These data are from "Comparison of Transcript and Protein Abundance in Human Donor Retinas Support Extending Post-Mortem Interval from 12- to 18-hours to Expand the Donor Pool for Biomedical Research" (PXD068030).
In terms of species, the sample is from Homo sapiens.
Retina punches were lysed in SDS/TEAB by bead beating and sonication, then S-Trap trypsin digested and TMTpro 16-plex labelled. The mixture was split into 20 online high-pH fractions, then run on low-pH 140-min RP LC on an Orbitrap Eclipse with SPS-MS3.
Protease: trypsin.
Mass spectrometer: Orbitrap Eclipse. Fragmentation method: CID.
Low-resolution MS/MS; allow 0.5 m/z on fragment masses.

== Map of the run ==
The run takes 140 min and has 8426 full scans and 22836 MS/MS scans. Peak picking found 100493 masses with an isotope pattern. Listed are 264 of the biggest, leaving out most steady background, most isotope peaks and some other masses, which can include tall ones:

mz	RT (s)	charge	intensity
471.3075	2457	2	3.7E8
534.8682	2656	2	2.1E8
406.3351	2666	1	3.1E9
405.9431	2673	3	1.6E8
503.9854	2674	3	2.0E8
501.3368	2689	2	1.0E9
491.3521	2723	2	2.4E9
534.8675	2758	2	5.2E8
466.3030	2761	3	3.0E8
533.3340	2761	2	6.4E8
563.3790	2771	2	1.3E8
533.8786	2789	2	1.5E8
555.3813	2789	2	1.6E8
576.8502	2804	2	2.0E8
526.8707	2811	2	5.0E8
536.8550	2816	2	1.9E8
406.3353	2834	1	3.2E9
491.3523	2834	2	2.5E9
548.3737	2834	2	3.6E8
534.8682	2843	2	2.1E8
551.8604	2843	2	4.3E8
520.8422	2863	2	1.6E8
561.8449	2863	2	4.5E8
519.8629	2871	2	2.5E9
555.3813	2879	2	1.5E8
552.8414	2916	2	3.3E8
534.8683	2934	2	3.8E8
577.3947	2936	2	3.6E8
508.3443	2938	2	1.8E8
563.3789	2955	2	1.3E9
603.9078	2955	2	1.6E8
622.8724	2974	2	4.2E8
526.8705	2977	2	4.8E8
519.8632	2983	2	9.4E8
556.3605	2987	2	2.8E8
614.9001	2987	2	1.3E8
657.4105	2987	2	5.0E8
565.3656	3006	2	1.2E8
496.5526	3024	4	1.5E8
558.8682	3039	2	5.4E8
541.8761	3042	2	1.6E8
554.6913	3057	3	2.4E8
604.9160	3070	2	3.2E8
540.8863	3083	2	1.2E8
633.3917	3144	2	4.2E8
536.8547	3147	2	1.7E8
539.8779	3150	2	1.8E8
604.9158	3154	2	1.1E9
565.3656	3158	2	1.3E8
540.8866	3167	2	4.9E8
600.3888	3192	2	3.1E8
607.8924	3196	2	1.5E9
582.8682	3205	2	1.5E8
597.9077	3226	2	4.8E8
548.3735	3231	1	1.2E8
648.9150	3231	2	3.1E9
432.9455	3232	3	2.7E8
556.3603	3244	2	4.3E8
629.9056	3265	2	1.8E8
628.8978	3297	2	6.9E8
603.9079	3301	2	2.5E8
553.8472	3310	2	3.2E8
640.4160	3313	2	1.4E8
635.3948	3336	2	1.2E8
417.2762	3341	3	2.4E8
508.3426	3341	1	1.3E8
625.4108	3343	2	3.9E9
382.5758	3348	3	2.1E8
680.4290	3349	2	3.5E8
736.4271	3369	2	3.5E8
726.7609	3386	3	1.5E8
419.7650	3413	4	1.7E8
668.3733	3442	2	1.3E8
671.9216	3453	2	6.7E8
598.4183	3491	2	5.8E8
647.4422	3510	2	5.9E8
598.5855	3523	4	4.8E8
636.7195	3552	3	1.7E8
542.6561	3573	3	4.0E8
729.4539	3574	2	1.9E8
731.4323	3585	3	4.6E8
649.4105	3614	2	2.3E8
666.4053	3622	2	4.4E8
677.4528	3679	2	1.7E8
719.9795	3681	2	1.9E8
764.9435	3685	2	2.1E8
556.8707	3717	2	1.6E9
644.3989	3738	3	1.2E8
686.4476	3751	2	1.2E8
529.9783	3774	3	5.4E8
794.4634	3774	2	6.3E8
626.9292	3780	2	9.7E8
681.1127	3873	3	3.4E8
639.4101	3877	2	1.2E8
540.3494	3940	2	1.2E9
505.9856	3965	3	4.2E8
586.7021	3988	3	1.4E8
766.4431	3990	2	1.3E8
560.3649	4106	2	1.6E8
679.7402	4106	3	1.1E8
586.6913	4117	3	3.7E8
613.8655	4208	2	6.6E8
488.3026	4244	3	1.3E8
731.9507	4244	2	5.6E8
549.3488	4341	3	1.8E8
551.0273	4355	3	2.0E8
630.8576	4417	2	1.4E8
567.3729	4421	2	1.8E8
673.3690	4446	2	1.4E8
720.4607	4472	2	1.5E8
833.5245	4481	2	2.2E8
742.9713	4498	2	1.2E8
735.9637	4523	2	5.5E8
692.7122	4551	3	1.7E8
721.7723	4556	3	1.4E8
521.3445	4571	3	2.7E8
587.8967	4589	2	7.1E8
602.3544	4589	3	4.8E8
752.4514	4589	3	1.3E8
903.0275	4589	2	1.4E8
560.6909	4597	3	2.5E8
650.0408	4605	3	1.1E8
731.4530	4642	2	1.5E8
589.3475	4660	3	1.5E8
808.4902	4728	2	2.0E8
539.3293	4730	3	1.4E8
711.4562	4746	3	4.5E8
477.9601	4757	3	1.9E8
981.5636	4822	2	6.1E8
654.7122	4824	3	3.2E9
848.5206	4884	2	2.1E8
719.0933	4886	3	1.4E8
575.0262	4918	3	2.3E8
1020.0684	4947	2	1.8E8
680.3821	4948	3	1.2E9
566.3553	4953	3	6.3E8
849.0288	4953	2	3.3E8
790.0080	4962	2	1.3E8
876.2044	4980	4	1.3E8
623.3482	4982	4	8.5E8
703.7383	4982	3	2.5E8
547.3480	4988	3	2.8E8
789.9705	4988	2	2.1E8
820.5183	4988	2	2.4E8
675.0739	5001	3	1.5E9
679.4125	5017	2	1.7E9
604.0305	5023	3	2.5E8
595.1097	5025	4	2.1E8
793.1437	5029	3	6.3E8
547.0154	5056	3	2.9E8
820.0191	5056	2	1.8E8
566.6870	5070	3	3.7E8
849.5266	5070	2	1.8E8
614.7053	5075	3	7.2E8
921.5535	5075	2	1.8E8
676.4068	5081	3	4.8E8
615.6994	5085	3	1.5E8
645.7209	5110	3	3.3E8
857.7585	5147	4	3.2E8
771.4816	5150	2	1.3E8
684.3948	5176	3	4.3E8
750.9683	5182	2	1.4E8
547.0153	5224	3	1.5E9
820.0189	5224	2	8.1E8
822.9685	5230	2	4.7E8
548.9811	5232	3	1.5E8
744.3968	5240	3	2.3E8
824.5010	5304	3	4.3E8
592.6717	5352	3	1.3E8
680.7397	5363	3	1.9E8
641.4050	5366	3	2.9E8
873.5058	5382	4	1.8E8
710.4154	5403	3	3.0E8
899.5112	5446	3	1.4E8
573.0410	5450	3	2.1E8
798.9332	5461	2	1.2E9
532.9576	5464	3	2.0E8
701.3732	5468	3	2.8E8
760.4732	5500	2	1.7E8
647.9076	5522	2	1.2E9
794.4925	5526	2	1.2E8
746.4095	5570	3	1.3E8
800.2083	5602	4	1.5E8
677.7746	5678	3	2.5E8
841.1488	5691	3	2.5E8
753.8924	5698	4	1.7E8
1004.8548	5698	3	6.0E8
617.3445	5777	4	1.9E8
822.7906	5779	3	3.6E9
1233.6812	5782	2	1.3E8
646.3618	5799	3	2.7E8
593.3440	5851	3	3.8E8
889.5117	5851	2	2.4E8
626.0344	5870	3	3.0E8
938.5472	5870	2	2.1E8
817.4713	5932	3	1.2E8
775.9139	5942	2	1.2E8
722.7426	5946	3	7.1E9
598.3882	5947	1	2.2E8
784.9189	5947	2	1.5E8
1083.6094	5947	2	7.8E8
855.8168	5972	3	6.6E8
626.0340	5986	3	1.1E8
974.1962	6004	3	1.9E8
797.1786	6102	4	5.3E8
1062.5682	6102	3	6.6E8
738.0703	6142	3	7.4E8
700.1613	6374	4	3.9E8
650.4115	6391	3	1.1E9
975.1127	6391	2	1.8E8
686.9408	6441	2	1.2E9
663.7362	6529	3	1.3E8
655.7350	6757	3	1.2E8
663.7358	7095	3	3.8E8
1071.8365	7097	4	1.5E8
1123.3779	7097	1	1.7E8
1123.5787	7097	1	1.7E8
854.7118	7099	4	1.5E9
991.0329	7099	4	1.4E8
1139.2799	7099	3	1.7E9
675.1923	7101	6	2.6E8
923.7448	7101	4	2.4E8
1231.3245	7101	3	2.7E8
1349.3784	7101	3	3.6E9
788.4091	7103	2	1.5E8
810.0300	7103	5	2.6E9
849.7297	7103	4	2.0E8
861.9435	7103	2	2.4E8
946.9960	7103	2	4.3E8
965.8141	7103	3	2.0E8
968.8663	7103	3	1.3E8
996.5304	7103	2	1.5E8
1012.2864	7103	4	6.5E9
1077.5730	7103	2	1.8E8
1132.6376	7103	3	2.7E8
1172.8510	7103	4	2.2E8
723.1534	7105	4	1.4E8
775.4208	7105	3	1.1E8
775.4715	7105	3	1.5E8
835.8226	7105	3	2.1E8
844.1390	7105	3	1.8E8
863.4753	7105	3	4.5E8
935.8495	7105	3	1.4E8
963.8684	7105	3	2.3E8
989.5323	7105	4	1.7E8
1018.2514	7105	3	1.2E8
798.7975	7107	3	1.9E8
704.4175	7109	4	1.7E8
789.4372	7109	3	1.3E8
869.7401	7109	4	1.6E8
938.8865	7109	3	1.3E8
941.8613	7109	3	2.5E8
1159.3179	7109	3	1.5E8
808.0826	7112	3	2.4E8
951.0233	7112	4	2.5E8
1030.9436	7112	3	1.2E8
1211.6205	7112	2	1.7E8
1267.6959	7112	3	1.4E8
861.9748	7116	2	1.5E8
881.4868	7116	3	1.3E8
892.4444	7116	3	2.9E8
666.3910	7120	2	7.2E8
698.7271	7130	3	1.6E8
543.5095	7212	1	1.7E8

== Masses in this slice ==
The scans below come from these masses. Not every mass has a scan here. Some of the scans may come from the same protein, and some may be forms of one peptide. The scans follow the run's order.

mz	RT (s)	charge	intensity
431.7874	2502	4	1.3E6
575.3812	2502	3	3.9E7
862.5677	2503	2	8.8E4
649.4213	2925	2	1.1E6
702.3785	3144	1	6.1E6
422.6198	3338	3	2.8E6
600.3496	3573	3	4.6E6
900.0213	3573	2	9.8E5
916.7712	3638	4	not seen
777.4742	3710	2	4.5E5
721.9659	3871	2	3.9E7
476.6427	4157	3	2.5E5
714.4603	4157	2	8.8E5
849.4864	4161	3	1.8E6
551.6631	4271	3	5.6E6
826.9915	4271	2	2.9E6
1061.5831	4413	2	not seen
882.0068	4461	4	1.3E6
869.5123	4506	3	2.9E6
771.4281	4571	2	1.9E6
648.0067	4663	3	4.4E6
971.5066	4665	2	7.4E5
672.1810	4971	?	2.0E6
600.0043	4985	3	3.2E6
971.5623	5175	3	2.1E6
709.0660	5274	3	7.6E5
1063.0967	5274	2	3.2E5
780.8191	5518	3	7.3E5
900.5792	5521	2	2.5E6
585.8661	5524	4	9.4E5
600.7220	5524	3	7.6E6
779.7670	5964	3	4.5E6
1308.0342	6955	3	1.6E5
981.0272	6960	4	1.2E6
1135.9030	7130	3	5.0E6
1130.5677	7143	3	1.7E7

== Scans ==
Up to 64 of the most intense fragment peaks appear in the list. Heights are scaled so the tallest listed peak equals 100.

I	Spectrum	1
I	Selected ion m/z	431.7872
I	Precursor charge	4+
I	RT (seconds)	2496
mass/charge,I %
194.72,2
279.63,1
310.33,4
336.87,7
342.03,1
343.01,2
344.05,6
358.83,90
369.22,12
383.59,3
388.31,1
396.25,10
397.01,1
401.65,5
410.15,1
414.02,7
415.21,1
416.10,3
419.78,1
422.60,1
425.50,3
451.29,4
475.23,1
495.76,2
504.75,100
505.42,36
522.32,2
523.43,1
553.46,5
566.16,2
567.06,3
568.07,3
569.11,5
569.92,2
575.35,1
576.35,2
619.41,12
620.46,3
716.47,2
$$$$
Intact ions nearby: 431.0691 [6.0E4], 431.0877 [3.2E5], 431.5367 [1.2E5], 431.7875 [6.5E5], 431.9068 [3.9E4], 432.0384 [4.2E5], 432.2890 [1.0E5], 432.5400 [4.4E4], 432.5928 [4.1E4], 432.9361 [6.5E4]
Ions assigned: b4++ at 504.75 | y4++ at 358.83 | y3 at 619.41 | b5++ at 553.46 | y1 at 451.29 | y3++ at 310.33 | y3 13C at 620.46 | y2 at 522.32 | y4 at 716.47
Putative peptide: (+304.21)-LSAK(+304.21)PPAK(+304.21)
P(correct): 99%
Could also be: none

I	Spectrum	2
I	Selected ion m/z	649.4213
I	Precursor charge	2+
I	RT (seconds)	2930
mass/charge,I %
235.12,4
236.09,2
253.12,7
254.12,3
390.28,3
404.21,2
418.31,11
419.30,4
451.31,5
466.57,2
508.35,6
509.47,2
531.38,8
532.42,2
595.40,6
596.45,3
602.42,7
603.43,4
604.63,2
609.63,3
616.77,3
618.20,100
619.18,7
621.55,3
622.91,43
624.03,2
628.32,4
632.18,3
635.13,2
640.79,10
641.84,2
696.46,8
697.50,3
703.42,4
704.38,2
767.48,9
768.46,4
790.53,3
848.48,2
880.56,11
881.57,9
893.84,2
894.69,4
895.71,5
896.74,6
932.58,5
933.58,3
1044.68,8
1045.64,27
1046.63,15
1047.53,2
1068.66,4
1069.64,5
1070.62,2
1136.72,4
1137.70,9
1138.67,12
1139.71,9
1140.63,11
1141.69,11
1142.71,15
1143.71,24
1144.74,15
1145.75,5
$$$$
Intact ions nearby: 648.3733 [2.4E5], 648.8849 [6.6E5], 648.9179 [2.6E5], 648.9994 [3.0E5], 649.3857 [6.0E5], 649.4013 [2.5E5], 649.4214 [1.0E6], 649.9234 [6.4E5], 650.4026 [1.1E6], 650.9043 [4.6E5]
Ions assigned: b1 at 418.31 | y6 at 880.56 | y5 at 767.48 | b2 at 531.38 | y4 at 696.46 | b3 at 602.42 | y3 at 595.40 | y2 at 508.35 | y1 at 451.31 | y5 13C at 768.46 | b4 at 703.42 | b1 13C at 419.30 | b3 13C at 603.43 | y4 13C at 697.50 | y3 13C at 596.45 | b5 at 790.53 | a1 at 390.28 | b2 13C at 532.42 | b4 13C at 704.38 | y2 13C at 509.47
Putative peptide: (+304.21)-LLATSGK(+304.21)
P(correct): 90%
Could also be: none

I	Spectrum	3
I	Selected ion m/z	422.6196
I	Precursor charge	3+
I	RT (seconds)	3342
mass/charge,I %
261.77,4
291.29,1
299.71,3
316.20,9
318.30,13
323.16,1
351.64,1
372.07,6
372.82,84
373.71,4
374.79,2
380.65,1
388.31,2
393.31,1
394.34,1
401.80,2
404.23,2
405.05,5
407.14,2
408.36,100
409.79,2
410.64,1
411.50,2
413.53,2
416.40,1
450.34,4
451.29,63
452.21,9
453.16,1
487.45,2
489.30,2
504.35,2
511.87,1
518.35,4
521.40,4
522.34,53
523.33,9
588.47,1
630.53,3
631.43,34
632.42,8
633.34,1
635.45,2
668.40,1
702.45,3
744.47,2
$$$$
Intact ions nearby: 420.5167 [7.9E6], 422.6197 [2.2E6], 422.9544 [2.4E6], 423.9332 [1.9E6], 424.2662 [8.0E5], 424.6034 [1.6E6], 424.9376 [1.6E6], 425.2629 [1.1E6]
Ions assigned: b6++ at 408.36 | b5++ at 372.82 | y1 at 451.29 | y2 at 522.34 | b4 at 631.43 | y3++ at 318.30 | y1 13C at 452.21 | y2 13C at 523.33 | b4++ at 316.20 | b4 13C at 632.42 | b3 at 518.35 | y2++ at 261.77 | y3 at 635.45 | b5 at 744.47
Putative peptide: (+304.21)-AAALLAK(+304.21)
P(correct): 50%
Could also be: (+304.21)-AAAILAK(+304.21) 50%
I/L variants: identical fragment masses.

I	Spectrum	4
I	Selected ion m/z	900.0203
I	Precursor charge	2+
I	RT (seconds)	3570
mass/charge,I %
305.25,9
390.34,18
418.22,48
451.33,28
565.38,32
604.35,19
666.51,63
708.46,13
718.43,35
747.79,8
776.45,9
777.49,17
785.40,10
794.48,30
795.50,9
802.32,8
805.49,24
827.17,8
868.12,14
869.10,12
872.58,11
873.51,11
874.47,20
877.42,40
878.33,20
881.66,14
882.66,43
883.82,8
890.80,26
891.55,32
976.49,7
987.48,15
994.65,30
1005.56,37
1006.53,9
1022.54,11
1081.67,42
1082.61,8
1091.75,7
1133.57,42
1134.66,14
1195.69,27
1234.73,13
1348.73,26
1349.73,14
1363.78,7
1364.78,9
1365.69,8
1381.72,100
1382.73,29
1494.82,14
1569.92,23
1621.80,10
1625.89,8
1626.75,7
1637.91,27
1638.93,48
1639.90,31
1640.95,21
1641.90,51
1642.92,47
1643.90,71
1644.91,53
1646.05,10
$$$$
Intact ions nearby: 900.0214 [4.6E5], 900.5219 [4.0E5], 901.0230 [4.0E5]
Ions assigned: y9 at 1381.72 | y3 at 666.51 | b1 at 418.22 | y7 at 1081.67 | b7 at 1133.57 | b6 at 1005.56 | b3 at 718.43 | y2 at 565.38 | y4 at 794.48 | y6 at 994.65 | y9 13C at 1382.73 | y1 at 451.33 | y8 at 1195.69 | b9 at 1348.73 | b4 at 805.49 | b5-H2O at 874.47 | b2 at 604.35 | a1 at 390.34 | a4 or y4-NH3 at 777.49 | b6-H2O at 987.48 | b9 13C at 1349.73 | b7 13C at 1134.66 | b8 at 1234.73 | y9-NH3 at 1364.78 | b6 13C at 1006.53 | y4-H2O at 776.45 | y4 13C at 795.50 | y7 13C at 1082.61 | y9-NH3 13C at 1365.69 | y9-H2O at 1363.78 | y6-H2O at 976.49
Putative peptide: (+304.21)-IWNSSLQTNK(+304.21)
P(correct): 99%
Could also be: none

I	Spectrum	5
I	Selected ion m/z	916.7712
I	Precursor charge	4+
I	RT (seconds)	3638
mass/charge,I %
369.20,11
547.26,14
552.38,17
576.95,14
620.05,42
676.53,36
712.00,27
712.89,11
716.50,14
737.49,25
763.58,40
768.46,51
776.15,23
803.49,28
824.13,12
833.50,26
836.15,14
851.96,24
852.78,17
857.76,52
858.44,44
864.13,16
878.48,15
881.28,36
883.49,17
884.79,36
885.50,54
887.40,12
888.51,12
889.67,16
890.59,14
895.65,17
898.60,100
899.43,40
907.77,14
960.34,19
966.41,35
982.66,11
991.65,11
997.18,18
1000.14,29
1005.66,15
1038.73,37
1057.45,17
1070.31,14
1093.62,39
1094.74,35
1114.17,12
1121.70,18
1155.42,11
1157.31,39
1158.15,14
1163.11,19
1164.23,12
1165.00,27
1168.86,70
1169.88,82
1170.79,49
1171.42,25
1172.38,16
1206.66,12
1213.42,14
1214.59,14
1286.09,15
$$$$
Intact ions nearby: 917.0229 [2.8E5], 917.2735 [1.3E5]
Ions assigned: y4 at 768.46 | b5++ at 620.05 | y8++ at 763.58 | y15++ at 1157.31 | y7 at 1093.62 | b6++ at 676.53 | b17+++ at 966.41 | y12++ at 1000.14 | b7++ at 712.00 | b9++ at 833.50 | b1 at 737.49 | b8++ at 776.15 | y14++ at 1121.70 | y13++ at 1057.45 | y5 at 883.49 | y2 at 552.38 | b12++ at 1005.66 | y10++ at 878.48 | b13++ at 1070.31 | b1++ at 369.20
Putative peptide: (+304.21)-K(+304.21)PYQLIAQDNETEK(+304.21)PIDSETK(+304.21)
P(correct): 99%
Could also be: none

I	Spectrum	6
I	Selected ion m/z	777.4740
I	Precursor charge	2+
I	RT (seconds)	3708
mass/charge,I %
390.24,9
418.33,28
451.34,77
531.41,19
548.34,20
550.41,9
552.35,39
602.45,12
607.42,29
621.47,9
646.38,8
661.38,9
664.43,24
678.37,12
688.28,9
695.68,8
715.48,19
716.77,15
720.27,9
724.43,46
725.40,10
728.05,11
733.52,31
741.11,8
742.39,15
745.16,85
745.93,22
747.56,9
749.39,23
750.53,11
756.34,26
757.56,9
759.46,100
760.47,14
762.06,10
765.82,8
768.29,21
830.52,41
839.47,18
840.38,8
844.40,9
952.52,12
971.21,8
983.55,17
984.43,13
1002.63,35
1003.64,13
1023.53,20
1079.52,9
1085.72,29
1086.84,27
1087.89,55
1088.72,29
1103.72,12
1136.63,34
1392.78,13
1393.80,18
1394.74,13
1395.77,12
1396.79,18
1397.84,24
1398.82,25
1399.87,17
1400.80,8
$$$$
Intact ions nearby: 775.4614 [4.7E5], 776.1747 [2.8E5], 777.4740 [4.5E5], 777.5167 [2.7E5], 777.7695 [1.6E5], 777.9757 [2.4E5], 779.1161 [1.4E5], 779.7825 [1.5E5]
Ions assigned: y1 at 451.34 | y4 at 724.43 | b5 at 830.52 | y2 at 552.35 | b7 at 1002.63 | y8 at 1136.63 | b1 at 418.33 | y7 at 1023.53 | b4 at 715.48 | b2 at 531.41 | y5 at 839.47 | b7 13C at 1003.64 | y6 at 952.52 | b8 at 1103.72 | b3 at 602.45 | y4 13C at 725.40 | a1 at 390.24 | y5 13C at 840.38
Putative peptide: (+304.21)-IIALDGDTK(+304.21)
P(correct): 99%
Could also be: none

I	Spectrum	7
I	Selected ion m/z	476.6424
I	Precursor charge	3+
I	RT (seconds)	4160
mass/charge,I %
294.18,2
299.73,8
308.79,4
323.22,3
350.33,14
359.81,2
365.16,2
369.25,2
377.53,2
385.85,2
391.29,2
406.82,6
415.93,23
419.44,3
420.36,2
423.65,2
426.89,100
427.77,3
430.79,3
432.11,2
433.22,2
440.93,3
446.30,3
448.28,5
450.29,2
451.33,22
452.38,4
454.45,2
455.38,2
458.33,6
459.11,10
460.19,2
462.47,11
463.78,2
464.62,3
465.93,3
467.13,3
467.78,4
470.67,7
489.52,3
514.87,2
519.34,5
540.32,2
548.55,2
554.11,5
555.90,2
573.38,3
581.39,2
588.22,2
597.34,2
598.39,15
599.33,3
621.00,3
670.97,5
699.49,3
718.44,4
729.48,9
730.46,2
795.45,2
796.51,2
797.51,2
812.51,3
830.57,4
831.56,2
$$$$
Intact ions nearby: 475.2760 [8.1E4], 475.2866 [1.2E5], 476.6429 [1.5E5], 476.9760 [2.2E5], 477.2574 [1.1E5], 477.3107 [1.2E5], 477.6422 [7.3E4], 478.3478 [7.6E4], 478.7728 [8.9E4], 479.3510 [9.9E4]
Ions assigned: b5++ at 415.93 | y1 at 451.33 | y2 at 598.39 | y3++ at 350.33 | b4 at 729.48 | y2++ at 299.73 | b2 at 519.34 | b5 at 830.57 | y1 13C at 452.38 | y2 13C at 599.33 | y3 at 699.49 | b5 13C at 831.56 | y5++ at 455.38 | b4 13C at 730.46
Putative peptide: (+304.21)-TLPITFK(+304.21)
P(correct): 85%
Could also be: (+304.21)-TIPLTFK(+304.21) 10%
I/L variants: identical fragment masses.

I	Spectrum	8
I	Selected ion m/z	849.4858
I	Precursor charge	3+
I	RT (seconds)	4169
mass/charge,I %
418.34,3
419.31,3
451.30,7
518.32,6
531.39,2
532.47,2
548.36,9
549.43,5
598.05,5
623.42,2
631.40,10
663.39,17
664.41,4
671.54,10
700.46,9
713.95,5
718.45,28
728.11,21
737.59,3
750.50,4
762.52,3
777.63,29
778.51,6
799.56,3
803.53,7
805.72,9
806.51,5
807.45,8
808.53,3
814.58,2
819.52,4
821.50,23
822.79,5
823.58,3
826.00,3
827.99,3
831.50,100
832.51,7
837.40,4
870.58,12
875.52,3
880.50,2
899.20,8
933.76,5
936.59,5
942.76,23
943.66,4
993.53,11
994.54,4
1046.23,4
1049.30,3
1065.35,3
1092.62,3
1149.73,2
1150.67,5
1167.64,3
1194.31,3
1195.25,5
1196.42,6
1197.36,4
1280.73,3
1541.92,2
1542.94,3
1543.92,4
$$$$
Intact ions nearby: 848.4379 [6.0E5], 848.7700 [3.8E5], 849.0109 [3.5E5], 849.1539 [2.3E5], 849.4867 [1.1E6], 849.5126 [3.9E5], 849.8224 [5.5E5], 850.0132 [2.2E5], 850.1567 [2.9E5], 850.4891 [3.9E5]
Ions assigned: b9++ at 777.63 | b13++ at 942.76 | b8++ at 728.11 | y3 at 663.39 | b11++ at 870.58 | y7 at 993.53 | b7++ at 671.54 | y2-H2O at 548.36 | b10++ at 805.72 | y5 at 807.45 | b12++ at 899.20 | y1 at 451.30 | y6 at 936.59 | y3 13C at 664.41 | y7 13C at 994.54 | y4 at 750.50 | b1 at 737.59 | y8 at 1092.62 | y5 13C at 808.53 | b5++ at 532.47
Putative peptide: (+304.21)-K(+304.21)SPAAMFLVGEGSPDK(+304.21)
P(correct): 99%
Could also be: none

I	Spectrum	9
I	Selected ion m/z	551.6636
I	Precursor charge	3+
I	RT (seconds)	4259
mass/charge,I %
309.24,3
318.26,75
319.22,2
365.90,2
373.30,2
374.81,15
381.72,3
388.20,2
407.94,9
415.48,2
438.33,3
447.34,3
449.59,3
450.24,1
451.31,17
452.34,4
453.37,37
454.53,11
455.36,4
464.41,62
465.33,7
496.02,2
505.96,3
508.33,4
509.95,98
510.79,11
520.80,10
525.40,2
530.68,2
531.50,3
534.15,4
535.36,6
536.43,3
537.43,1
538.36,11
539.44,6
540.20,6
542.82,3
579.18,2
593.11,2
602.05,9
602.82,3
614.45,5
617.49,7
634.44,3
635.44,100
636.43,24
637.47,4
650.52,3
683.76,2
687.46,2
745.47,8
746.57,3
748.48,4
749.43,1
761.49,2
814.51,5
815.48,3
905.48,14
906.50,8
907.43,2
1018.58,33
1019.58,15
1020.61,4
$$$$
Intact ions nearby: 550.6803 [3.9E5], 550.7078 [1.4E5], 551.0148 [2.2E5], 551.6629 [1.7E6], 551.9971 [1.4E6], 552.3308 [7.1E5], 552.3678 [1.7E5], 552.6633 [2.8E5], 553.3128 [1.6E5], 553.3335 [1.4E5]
Ions assigned: y3 at 635.44 | b6++ at 509.95 | y3++ at 318.26 | b5++ at 453.37 | b6 at 1018.58 | y3 13C at 636.43 | y1 at 451.31 | y4++ at 374.81 | b6 13C at 1019.58 | b5 at 905.48 | y2 at 538.36 | b8++ at 602.05 | b4 at 745.47 | b5 13C at 906.50 | b2 at 535.36 | b3-H2O at 614.45 | y1 13C at 452.34 | y4 at 748.48 | b4 13C at 746.57 | b4++ at 373.30 | y4 13C at 749.43
Putative peptide: (+304.21)-VMPIC(+57.02)LPSK(+304.21)
P(correct): 99%
Could also be: none

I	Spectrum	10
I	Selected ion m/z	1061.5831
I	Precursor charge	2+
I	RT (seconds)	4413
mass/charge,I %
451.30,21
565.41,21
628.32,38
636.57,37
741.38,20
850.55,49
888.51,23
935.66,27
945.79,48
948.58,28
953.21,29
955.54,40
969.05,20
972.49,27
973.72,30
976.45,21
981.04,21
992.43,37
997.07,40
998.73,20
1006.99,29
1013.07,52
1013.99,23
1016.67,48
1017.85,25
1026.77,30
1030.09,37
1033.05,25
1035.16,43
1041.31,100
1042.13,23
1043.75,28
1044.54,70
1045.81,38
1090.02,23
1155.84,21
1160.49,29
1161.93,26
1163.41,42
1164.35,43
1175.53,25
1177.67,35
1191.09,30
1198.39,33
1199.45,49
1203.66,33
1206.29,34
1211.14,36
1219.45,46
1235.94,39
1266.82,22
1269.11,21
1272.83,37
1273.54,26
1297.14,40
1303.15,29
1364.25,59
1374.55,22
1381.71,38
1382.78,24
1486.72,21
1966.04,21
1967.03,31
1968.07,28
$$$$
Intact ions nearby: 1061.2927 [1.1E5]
Ions assigned: y5 at 850.55 | b2 at 628.32 | y10 at 1381.71 | y3 at 636.57 | b8 at 1272.83 | y8 at 1177.67 | y10 13C at 1382.78 | b4 at 888.51 | y1 at 451.30 | b10 at 1486.72 | y2 at 565.41 | b3 at 741.38
Putative peptide: (+304.21)-YC(+57.02)LFGNNVTLANK(+304.21)
P(correct): 99%
Could also be: none

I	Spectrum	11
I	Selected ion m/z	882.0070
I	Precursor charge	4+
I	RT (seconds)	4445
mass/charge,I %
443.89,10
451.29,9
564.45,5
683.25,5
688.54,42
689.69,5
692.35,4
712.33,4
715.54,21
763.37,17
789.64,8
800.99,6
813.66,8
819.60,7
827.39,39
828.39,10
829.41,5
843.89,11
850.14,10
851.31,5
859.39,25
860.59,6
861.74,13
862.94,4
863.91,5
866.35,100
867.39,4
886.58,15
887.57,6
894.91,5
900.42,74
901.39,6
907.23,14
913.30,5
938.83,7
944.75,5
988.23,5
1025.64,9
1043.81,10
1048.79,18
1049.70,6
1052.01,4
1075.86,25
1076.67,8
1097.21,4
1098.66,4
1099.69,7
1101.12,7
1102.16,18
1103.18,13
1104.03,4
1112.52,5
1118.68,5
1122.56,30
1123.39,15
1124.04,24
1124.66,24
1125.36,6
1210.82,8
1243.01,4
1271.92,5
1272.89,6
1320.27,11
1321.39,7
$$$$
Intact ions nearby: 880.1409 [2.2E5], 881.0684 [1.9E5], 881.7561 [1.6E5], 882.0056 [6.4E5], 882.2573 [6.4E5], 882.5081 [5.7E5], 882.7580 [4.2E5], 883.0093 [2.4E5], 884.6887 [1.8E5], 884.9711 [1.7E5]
Ions assigned: b5-H2O at 866.35 | y16+++ at 900.42 | y7++ at 688.54 | b4 at 827.39 | b13++ at 1075.86 | b7++ at 715.54 | y13++ at 1048.79 | y5 at 886.58 | y14+++ at 843.89 | b15++ at 1320.27 | y5++ at 443.89 | b4 13C at 828.39 | y19+++ or b19+++ at 1025.64 | y1 at 451.29 | y4 at 789.64 | y9++ at 819.60 | y5 13C at 887.57 | b11++ at 944.75 | y2 at 564.45 | b3 at 712.33 | y3 at 692.35
Putative peptide: (+304.21)-M(+15.99)MEN(+0.98)GIK(+304.21)PVYVFDGK(+304.21)PPQLK(+304.21)
P(correct): 60%
Could also be: (+304.21)-MM(+15.99)EN(+0.98)GIK(+304.21)PVYVFDGK(+304.21)PPQLK(+304.21) 35%
The fragments leave the site open.

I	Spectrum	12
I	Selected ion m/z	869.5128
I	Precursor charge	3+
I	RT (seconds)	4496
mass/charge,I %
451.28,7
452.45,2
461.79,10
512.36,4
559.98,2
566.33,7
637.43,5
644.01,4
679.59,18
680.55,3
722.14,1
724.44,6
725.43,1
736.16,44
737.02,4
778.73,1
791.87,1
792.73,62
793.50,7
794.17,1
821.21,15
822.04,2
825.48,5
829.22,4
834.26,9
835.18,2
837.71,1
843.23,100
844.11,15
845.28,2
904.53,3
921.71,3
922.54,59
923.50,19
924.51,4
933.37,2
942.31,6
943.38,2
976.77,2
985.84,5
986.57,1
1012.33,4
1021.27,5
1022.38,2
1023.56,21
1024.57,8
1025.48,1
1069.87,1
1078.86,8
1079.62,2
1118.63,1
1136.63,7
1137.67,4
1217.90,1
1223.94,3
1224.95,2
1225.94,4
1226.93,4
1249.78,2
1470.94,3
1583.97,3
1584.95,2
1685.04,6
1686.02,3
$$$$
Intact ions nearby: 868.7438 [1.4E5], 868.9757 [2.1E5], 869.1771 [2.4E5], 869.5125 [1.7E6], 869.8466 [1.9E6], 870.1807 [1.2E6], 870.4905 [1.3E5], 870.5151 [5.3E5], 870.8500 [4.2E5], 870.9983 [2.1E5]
Ions assigned: b13++ at 843.23 | b12++ at 792.73 | y6 at 922.54 | b11++ at 736.16 | y7 at 1023.56 | y6 13C at 923.50 | b10++ at 679.59 | y6++ at 461.79 | b13-H2O++ at 834.26 | b18++ at 1078.86 | y7 13C at 1024.57 | y8 at 1136.63 | y2 at 566.33 | y4 at 724.44 | b13 at 1685.04 | b15++ at 942.31 | y3 at 637.43 | b16++ at 985.84 | y5 at 825.48 | b17++ at 1021.27 | b9++ at 644.01 | y7++ at 512.36 | y8 13C at 1137.67 | b12 at 1583.97 | y6-H2O at 904.53 | b11 at 1470.94 | b13 13C at 1686.02 | b12 13C at 1584.95 | y9 at 1249.78 | y4 13C at 725.43
Putative peptide: (+304.21)-RPLMVLGSQALLTPTSADK(+304.21)
P(correct): 99%
Could also be: none

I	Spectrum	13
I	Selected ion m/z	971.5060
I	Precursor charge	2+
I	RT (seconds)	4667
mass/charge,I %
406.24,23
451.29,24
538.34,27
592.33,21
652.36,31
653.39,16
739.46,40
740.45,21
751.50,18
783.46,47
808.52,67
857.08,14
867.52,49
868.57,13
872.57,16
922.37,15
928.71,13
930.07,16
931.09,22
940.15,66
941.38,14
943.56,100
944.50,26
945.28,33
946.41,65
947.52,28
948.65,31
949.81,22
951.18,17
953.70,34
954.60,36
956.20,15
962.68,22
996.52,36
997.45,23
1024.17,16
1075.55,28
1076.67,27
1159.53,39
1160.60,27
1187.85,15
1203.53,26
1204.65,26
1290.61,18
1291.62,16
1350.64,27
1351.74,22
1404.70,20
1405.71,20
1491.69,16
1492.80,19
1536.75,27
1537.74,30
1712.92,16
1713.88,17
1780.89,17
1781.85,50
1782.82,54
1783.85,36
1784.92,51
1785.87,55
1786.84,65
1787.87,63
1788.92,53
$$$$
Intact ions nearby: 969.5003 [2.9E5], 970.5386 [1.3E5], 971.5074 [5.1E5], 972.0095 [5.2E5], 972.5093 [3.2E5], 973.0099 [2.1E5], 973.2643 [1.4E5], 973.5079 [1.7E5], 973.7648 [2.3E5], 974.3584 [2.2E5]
Ions assigned: y5 at 946.41 | b4 at 867.52 | y4 at 783.46 | b3 at 739.46 | b6 at 1159.53 | b5 at 996.52 | y3 at 652.36 | y9 13C at 1537.74 | y6 at 1075.55 | y5 13C at 947.52 | y8 at 1350.64 | y9 at 1536.75 | y2 at 538.34 | b6 13C at 1160.60 | y7 at 1203.53 | y1 at 451.29 | b1 at 406.24 | b5 13C at 997.45 | precursor-H2O++ at 962.68 | y8 13C at 1351.74 | b2 at 592.33 | b3 13C at 740.45 | b8 13C at 1405.71 | b8 at 1404.70 | b7 at 1290.61 | y3 13C at 653.39 | b9 at 1491.69 | b7 13C at 1291.62 | b4 13C at 868.57
Putative peptide: (+304.21)-TWFQEYMNSK(+304.21)
P(correct): 99%
Could also be: none

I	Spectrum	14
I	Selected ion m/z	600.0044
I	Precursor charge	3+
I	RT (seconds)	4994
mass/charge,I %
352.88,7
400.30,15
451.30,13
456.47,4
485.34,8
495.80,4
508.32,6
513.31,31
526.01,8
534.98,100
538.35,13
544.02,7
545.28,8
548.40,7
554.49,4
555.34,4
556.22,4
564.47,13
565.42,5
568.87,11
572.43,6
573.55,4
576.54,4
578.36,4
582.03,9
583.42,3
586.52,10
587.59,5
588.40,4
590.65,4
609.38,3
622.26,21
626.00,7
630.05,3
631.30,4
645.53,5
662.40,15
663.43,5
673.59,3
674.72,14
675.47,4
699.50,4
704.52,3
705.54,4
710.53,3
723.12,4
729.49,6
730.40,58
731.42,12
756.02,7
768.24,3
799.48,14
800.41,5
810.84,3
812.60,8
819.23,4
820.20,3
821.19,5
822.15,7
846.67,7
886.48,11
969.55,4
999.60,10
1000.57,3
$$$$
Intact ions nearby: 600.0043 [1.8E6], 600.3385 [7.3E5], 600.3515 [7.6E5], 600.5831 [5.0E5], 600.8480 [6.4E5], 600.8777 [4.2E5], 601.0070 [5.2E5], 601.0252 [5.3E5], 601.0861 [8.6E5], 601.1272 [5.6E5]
Ions assigned: y9++ at 534.98 | b3 at 730.40 | y5 at 662.40 | y6++ at 400.30 | y6 at 799.48 | b3 13C at 731.42 | b5 at 886.48 | b7++ at 568.87 | b6 at 999.60 | y8++ at 485.34 | y4 at 548.40 | b10++ at 756.02 | y6 13C at 800.41 | y5 13C at 663.43 | y8 at 969.55 | b6 13C at 1000.57
Putative peptide: (+304.21)-YFDVGLHNFLIR
P(correct): 99%
Could also be: none

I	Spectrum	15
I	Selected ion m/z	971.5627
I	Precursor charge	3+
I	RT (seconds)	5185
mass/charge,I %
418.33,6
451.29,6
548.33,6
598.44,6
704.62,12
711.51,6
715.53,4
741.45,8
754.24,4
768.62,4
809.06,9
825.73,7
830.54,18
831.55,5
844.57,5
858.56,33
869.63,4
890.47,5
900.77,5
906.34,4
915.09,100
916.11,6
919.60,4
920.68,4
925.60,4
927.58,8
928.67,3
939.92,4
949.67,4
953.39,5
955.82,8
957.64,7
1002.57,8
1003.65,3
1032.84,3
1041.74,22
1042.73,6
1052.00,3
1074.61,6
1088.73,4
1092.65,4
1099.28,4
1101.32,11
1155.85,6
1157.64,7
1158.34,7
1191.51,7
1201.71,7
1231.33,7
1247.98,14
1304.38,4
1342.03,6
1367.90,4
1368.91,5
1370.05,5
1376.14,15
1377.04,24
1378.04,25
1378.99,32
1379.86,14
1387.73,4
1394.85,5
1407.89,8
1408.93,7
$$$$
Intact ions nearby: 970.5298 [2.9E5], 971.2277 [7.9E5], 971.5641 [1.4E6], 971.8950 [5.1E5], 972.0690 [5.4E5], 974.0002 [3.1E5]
Ions assigned: y9 13C at 1378.04 | y9 at 1377.04 | y13++ at 1041.74 | b5 at 830.54 | y17++ at 1247.98 | b15++ at 1101.32 | b7 at 1002.57 | y11++ at 955.82 | y5 at 927.58 | b17++ at 1231.33 | b10++ at 825.73 | b1 at 418.33 | y2 at 598.44 | y1 at 451.29 | y6 at 1074.61 | y15++ at 1155.85 | y3 at 711.51 | b5 13C at 831.55 | b4 at 715.53 | y14++ at 1099.28 | b9++ at 768.62 | b12++ at 919.60 | y5 13C at 928.67 | b7 13C at 1003.65
Putative peptide: (+304.21)-IIALDGDTK(+304.21)NSTFSEIFK(+304.21) isolated at M+1
P(correct): 99%
Could also be: none

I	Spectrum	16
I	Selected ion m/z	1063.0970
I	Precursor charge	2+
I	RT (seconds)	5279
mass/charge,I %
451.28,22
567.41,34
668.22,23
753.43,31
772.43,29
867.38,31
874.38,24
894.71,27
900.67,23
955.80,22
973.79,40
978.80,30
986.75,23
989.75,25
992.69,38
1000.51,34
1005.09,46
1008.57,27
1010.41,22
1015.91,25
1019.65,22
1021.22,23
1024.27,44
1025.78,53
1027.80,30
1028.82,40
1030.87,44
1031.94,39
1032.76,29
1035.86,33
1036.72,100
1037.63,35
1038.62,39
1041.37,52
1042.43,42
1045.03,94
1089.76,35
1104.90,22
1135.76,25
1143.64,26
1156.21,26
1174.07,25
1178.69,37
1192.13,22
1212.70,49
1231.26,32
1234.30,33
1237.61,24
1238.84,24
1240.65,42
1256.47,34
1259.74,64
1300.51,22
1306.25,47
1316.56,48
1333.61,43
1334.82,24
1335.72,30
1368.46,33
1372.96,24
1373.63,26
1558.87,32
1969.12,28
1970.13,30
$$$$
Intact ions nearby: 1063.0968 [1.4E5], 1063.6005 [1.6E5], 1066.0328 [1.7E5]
Ions assigned: y9 at 1259.74 | b8 at 1240.65 | b6-H2O at 992.69 | b2 at 567.41 | y11 at 1558.87 | b3 at 753.43 | b9-H2O at 1335.72 | y4 at 772.43 | y10 at 1372.96 | y6 at 986.75 | y1 at 451.28 | b6 at 1010.41
Putative peptide: (+304.21)-YVWLSGETLSFSK(+304.21)
P(correct): 99%
Could also be: none

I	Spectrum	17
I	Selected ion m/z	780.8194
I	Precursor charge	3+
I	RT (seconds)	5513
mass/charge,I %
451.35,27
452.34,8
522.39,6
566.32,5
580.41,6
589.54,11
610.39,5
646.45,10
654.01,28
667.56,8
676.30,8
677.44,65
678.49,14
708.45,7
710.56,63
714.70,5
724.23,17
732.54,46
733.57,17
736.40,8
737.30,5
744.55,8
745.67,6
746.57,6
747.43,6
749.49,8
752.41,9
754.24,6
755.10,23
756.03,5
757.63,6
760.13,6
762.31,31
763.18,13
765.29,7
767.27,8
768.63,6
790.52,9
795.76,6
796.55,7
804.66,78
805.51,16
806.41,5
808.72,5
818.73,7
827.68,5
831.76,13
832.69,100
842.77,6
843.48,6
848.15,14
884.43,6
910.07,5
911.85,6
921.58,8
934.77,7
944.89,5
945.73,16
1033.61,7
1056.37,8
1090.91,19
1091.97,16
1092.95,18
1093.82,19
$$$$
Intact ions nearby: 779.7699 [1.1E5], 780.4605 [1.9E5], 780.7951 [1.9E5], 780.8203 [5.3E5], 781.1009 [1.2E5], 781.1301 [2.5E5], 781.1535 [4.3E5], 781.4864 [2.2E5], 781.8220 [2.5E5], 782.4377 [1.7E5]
Ions assigned: b9++ at 832.69 | y3 at 677.44 | b7++ at 710.56 | b6++ at 654.01 | y1 at 451.35 | b11++ at 945.73 | y3 13C at 678.49 | y9++ at 848.15 | b5++ at 589.54 | b3 at 646.45 | y4 at 790.52 | y1 13C at 452.34 | y5 at 921.58 | y2 at 580.41
Putative peptide: (+304.21)-LLDK(+304.21)VELMLPEK(+304.21)
P(correct): 99%
Could also be: none

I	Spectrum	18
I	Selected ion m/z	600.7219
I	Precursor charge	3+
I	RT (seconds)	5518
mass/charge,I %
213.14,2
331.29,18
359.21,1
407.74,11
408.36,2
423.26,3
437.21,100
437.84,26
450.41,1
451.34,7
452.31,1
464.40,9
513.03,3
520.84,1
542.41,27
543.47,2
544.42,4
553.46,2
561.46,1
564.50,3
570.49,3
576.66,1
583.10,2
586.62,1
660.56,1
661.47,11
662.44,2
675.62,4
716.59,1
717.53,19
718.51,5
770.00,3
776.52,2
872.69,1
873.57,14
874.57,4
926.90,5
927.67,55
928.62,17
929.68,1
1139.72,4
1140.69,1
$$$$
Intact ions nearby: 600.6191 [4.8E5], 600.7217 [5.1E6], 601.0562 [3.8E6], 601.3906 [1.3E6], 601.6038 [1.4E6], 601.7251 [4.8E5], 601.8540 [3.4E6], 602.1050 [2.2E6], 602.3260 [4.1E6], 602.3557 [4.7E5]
Ions assigned: y5++ at 437.21 | b6 at 927.67 | y7++ at 542.41 | b4 at 717.53 | y3++ at 331.29 | b6 13C at 928.62 | y5 at 873.57 | y3 at 661.47 | b5++ at 407.74 | b6++ at 464.40 | y1 at 451.34 | b4 13C at 718.51 | b10++ at 675.62 | y5 13C at 874.57 | b8 at 1139.72 | b8++ at 570.49 | b7++ at 513.03 | y2 at 564.50 | y3 13C at 662.44 | y4 at 776.52 | b8 13C at 1140.69 | y1 13C at 452.31
Putative peptide: (+304.21)-VLSLPLPDPLK(+304.21)
P(correct): 99%
Could also be: none

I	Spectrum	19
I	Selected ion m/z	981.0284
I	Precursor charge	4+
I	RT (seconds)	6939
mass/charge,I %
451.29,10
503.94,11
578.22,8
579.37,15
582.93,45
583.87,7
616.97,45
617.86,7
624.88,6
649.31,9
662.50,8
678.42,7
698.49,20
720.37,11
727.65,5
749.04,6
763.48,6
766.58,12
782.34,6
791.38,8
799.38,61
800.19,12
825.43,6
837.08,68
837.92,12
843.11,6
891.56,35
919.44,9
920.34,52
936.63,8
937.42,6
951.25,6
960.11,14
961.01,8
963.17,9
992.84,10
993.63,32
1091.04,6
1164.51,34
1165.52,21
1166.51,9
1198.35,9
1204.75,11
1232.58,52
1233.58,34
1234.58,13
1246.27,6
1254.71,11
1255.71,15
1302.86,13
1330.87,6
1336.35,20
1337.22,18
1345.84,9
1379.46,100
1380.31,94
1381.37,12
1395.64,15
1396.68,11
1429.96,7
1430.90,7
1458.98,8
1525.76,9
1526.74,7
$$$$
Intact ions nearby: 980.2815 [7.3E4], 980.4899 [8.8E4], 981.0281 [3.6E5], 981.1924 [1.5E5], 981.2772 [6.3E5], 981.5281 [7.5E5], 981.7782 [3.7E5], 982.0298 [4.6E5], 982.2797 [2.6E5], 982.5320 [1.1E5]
Ions assigned: y21++ at 1379.46 | y7 at 1232.58 | b10++ at 582.93 | y7++ at 616.97 | b10 at 1164.51 | y7 13C at 1233.58 | b10 13C at 1165.52 | b24-H2O++ at 1336.35 | y8++ at 698.49 | y2 at 579.37 | y8 at 1395.64 | y13++ at 960.11 | b23-H2O++ at 1254.71 | b5 at 720.37 | b8++ at 503.94 | y8 13C at 1396.68 | y1 at 451.29 | b4 at 649.31 | b22-H2O++ at 1198.35 | b7 at 919.44 | b6 at 791.38 | b17-H2O++ at 936.63 | b3 at 578.22 | y22++ at 1429.96 | y3 at 678.42 | y4 at 825.43 | b20-H2O++ at 1091.04 | y20++ at 1330.87
Putative peptide: (+304.21)-AAMAAAQSGTPGPVFVELPVDVLYPYFM(+15.99)VQK(+304.21)
P(correct): 99%
Could also be: none

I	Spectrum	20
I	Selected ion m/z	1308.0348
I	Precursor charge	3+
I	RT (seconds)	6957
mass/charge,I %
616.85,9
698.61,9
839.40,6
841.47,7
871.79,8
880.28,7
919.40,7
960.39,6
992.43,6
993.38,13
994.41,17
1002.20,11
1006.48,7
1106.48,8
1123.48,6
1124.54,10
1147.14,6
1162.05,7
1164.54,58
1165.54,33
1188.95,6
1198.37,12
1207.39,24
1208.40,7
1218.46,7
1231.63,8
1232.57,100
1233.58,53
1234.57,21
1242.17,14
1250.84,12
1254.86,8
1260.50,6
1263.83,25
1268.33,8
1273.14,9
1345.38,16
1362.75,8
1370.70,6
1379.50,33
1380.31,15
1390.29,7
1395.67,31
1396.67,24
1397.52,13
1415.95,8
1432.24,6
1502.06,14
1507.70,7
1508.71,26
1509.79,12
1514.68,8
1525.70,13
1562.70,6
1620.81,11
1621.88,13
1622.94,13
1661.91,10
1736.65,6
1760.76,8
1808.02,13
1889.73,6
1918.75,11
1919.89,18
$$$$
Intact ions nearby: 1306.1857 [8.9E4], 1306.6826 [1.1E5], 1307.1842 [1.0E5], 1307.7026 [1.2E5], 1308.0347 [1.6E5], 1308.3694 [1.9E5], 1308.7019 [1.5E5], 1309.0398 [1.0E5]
Ions assigned: y7 at 1232.57 | b10 at 1164.54 | y7 13C at 1233.58 | b10 13C at 1165.54 | y21++ at 1379.50 | y8 at 1395.67 | y9 at 1508.71 | b23++ at 1263.83 | b22++ at 1207.39 | y8 13C at 1396.67 | b24++ at 1345.38 | y24++ at 1502.06 | y9 13C at 1509.79 | b22-H2O++ at 1198.37 | y13 at 1918.75 | b18++ at 1002.20 | b15 at 1661.91 | y8++ at 698.61 | y7++ at 616.85 | b23-H2O++ at 1254.86 | b16 at 1760.76 | b14 at 1514.68 | b7 at 919.40 | b8 at 1006.48 | b17 at 1889.73
Putative peptide: (+304.21)-AAMAAAQSGTPGPVFVELPVDVLYPYFM(+15.99)VQK(+304.21) isolated at M+1
P(correct): 90%
Could also be: none

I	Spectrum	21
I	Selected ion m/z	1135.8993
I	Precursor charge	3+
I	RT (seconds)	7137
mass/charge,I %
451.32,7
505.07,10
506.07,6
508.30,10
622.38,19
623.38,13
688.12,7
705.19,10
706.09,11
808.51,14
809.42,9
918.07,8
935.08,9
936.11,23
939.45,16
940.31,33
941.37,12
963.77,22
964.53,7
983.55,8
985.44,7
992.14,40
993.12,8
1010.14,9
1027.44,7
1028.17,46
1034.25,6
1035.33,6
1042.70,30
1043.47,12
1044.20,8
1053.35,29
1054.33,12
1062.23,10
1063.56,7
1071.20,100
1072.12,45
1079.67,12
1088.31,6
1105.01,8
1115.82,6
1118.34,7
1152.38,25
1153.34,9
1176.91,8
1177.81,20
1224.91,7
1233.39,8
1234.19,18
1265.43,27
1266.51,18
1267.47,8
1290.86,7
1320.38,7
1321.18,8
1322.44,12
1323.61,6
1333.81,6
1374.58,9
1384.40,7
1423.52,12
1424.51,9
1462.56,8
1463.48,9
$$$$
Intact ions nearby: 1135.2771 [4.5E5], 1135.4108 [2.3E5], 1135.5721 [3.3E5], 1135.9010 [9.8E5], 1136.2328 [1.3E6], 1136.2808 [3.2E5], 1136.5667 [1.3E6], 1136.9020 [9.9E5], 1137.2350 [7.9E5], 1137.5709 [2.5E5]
Ions assigned: y18++ at 1071.20 | y16++ at 992.14 | b7 at 940.31 | y17++ at 1042.70 | b8 at 1053.35 | b10 at 1265.43 | b9 at 1152.38 | y15++ at 963.77 | y3 at 622.38 | b10 13C at 1266.51 | y6 at 939.45 | y5 at 808.51 | b8 13C at 1054.33 | b12 at 1423.52 | b7 13C at 941.37 | b11 at 1322.44 | y18-H2O++ at 1062.23 | y2 at 508.30 | b9 13C at 1153.34 | b12 13C at 1424.51 | y5 13C at 809.42 | b13-H2O at 1462.56 | y1 at 451.32 | b11 13C at 1323.61 | b8-H2O at 1035.33
Putative peptide: (+42.01)-M(+15.99)DEEYDVIVLGTGLTEC(+57.02)ILSGIMSVNGK(+304.21)
P(correct): 90%
Could also be: none

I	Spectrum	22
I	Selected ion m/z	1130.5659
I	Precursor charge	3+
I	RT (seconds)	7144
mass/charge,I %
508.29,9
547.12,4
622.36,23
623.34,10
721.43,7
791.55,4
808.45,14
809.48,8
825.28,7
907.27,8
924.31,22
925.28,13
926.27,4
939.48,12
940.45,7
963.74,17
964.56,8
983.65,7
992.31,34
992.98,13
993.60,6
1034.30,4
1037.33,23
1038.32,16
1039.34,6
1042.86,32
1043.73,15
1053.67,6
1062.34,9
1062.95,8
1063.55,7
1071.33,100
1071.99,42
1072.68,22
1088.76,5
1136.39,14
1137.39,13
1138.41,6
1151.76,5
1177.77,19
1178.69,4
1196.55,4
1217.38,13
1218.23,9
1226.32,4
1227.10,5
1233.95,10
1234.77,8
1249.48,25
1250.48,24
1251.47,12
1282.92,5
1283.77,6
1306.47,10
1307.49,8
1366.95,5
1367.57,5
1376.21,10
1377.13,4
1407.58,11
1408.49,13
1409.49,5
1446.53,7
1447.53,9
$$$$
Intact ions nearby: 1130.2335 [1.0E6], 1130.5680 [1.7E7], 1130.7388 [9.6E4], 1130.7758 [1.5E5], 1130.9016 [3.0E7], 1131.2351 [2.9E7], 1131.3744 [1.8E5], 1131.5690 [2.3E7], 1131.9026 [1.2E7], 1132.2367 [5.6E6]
Relative to scan 21, the neutral mass is about 16.00 Da lighter. Recurring here: that scan's y2, y3, y5, y6, y15++, y16++, y17++ and y18++. Shifted by that mass: scan 21's b7 to 924.31, b8 to 1037.33, b9 to 1136.39, b10 to 1249.48, b11 to 1306.47.
Ions assigned: y18++ at 1071.33 | y16++ at 992.31 | y17++ at 1042.86 | b10 at 1249.48 | b10 13C at 1250.48 | y3 at 622.36 | b8 at 1037.33 | b7 at 924.31 | y15++ at 963.74 | b8 13C at 1038.32 | b9 at 1136.39 | y5 at 808.45 | b7 13C at 925.28 | y6 at 939.48 | b12 at 1407.58 | y3 13C at 623.34 | b11 at 1306.47 | y21++ at 1233.95 | y2 at 508.29 | b11 13C at 1307.49 | y14++ or b7-NH3 at 907.27 | y5 13C at 809.48 | b6 at 825.28 | y6 13C at 940.45 | b13-H2O at 1446.53 | y4 at 721.43 | y9 at 1196.55 | b4 at 547.12
Putative peptide: (+42.01)-MDEEYDVIVLGTGLTEC(+57.02)ILSGIMSVNGK(+304.21)
P(correct): 99%
Could also be: none

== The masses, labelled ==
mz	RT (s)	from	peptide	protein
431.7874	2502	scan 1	(+304.21)-LSAK(+304.21)PPAK(+304.21)	HMGN1
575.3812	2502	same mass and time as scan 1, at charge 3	(+304.21)-LSAK(+304.21)PPAK(+304.21)	HMGN1
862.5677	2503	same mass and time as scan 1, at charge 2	(+304.21)-LSAK(+304.21)PPAK(+304.21)	HMGN1
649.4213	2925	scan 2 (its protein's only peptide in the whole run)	(+304.21)-LLATSGK(+304.21)	LZTS3 (rests on one peptide)
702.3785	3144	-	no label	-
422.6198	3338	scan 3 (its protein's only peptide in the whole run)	(+304.21)-AAALLAK(+304.21) (I or L uncertain)	RETSAT (or a close relative) (rests on one peptide)
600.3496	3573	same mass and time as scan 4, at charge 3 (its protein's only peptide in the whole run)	(+304.21)-IWNSSLQTNK(+304.21)	CRAT (rests on one peptide)
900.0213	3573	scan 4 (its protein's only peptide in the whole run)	(+304.21)-IWNSSLQTNK(+304.21)	CRAT (rests on one peptide)
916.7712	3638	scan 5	(+304.21)-K(+304.21)PYQLIAQDNETEK(+304.21)PIDSETK(+304.21)	SLC1A3
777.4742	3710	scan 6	(+304.21)-IIALDGDTK(+304.21)	TKT
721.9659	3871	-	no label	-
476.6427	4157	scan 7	(+304.21)-TLPITFK(+304.21)	SLC1A3 (or a close relative)
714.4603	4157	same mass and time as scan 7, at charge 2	(+304.21)-TLPITFK(+304.21)	SLC1A3 (or a close relative)
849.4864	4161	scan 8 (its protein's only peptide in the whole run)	(+304.21)-K(+304.21)SPAAMFLVGEGSPDK(+304.21)	TULP1 (rests on one peptide)
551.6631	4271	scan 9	(+304.21)-VMPIC(+57.02)LPSK(+304.21)	HP (or a close relative)
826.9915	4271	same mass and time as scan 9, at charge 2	(+304.21)-VMPIC(+57.02)LPSK(+304.21)	HP (or a close relative)
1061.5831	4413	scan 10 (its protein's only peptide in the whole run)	(+304.21)-YC(+57.02)LFGNNVTLANK(+304.21)	GUCY1A1 (rests on one peptide)
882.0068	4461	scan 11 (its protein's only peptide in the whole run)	(+304.21)-M(+15.99)MEN(+0.98)GIK(+304.21)PVYVFDGK(+304.21)PPQLK(+304.21) (site uncertain)	FEN1 (rests on one peptide)
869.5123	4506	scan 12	(+304.21)-RPLMVLGSQALLTPTSADK(+304.21)	ILVBL
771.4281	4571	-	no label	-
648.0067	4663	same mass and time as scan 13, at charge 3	(+304.21)-TWFQEYMNSK(+304.21)	NUP93
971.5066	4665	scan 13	(+304.21)-TWFQEYMNSK(+304.21)	NUP93
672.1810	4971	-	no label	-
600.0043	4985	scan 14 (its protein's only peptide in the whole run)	(+304.21)-YFDVGLHNFLIR	HHAT (rests on one peptide)
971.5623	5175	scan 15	(+304.21)-IIALDGDTK(+304.21)NSTFSEIFK(+304.21) isolated at M+1	TKT
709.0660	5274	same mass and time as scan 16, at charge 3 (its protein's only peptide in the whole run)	(+304.21)-YVWLSGETLSFSK(+304.21)	RASAL1 (rests on one peptide)
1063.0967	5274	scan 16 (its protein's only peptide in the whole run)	(+304.21)-YVWLSGETLSFSK(+304.21)	RASAL1 (rests on one peptide)
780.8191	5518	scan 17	(+304.21)-LLDK(+304.21)VELMLPEK(+304.21)	MPC2
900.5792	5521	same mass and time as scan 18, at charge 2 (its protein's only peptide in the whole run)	(+304.21)-VLSLPLPDPLK(+304.21)	PCMTD2 (rests on one peptide)
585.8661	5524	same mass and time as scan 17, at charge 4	(+304.21)-LLDK(+304.21)VELMLPEK(+304.21)	MPC2
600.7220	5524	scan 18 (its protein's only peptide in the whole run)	(+304.21)-VLSLPLPDPLK(+304.21)	PCMTD2 (rests on one peptide)
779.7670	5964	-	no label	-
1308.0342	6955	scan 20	(+304.21)-AAMAAAQSGTPGPVFVELPVDVLYPYFM(+15.99)VQK(+304.21) isolated at M+1	ILVBL
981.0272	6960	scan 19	(+304.21)-AAMAAAQSGTPGPVFVELPVDVLYPYFM(+15.99)VQK(+304.21)	ILVBL
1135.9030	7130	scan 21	(+42.01)-M(+15.99)DEEYDVIVLGTGLTEC(+57.02)ILSGIMSVNGK(+304.21)	GDI1
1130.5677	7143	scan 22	(+42.01)-MDEEYDVIVLGTGLTEC(+57.02)ILSGIMSVNGK(+304.21)	GDI1

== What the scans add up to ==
- Scans 5 and 7: 2 peptides of Excitatory amino acid transporter 1 (SLC1A3, P43003). These scans cover residues 368-374 and 521-541 of its 542 residues. 1 of the peptides could also come from a close relative.
- Scans 6 and 15: 2 peptides of Transketolase (TKT, P29401). These scans cover residues 335-352 of its 623 residues.
- Scans 12, 19 and 20: 2 peptides of 2-hydroxyacyl-CoA lyase 2 (ILVBL, A1L0T0). These scans cover residues 191-221 and 285-303 of its 632 residues.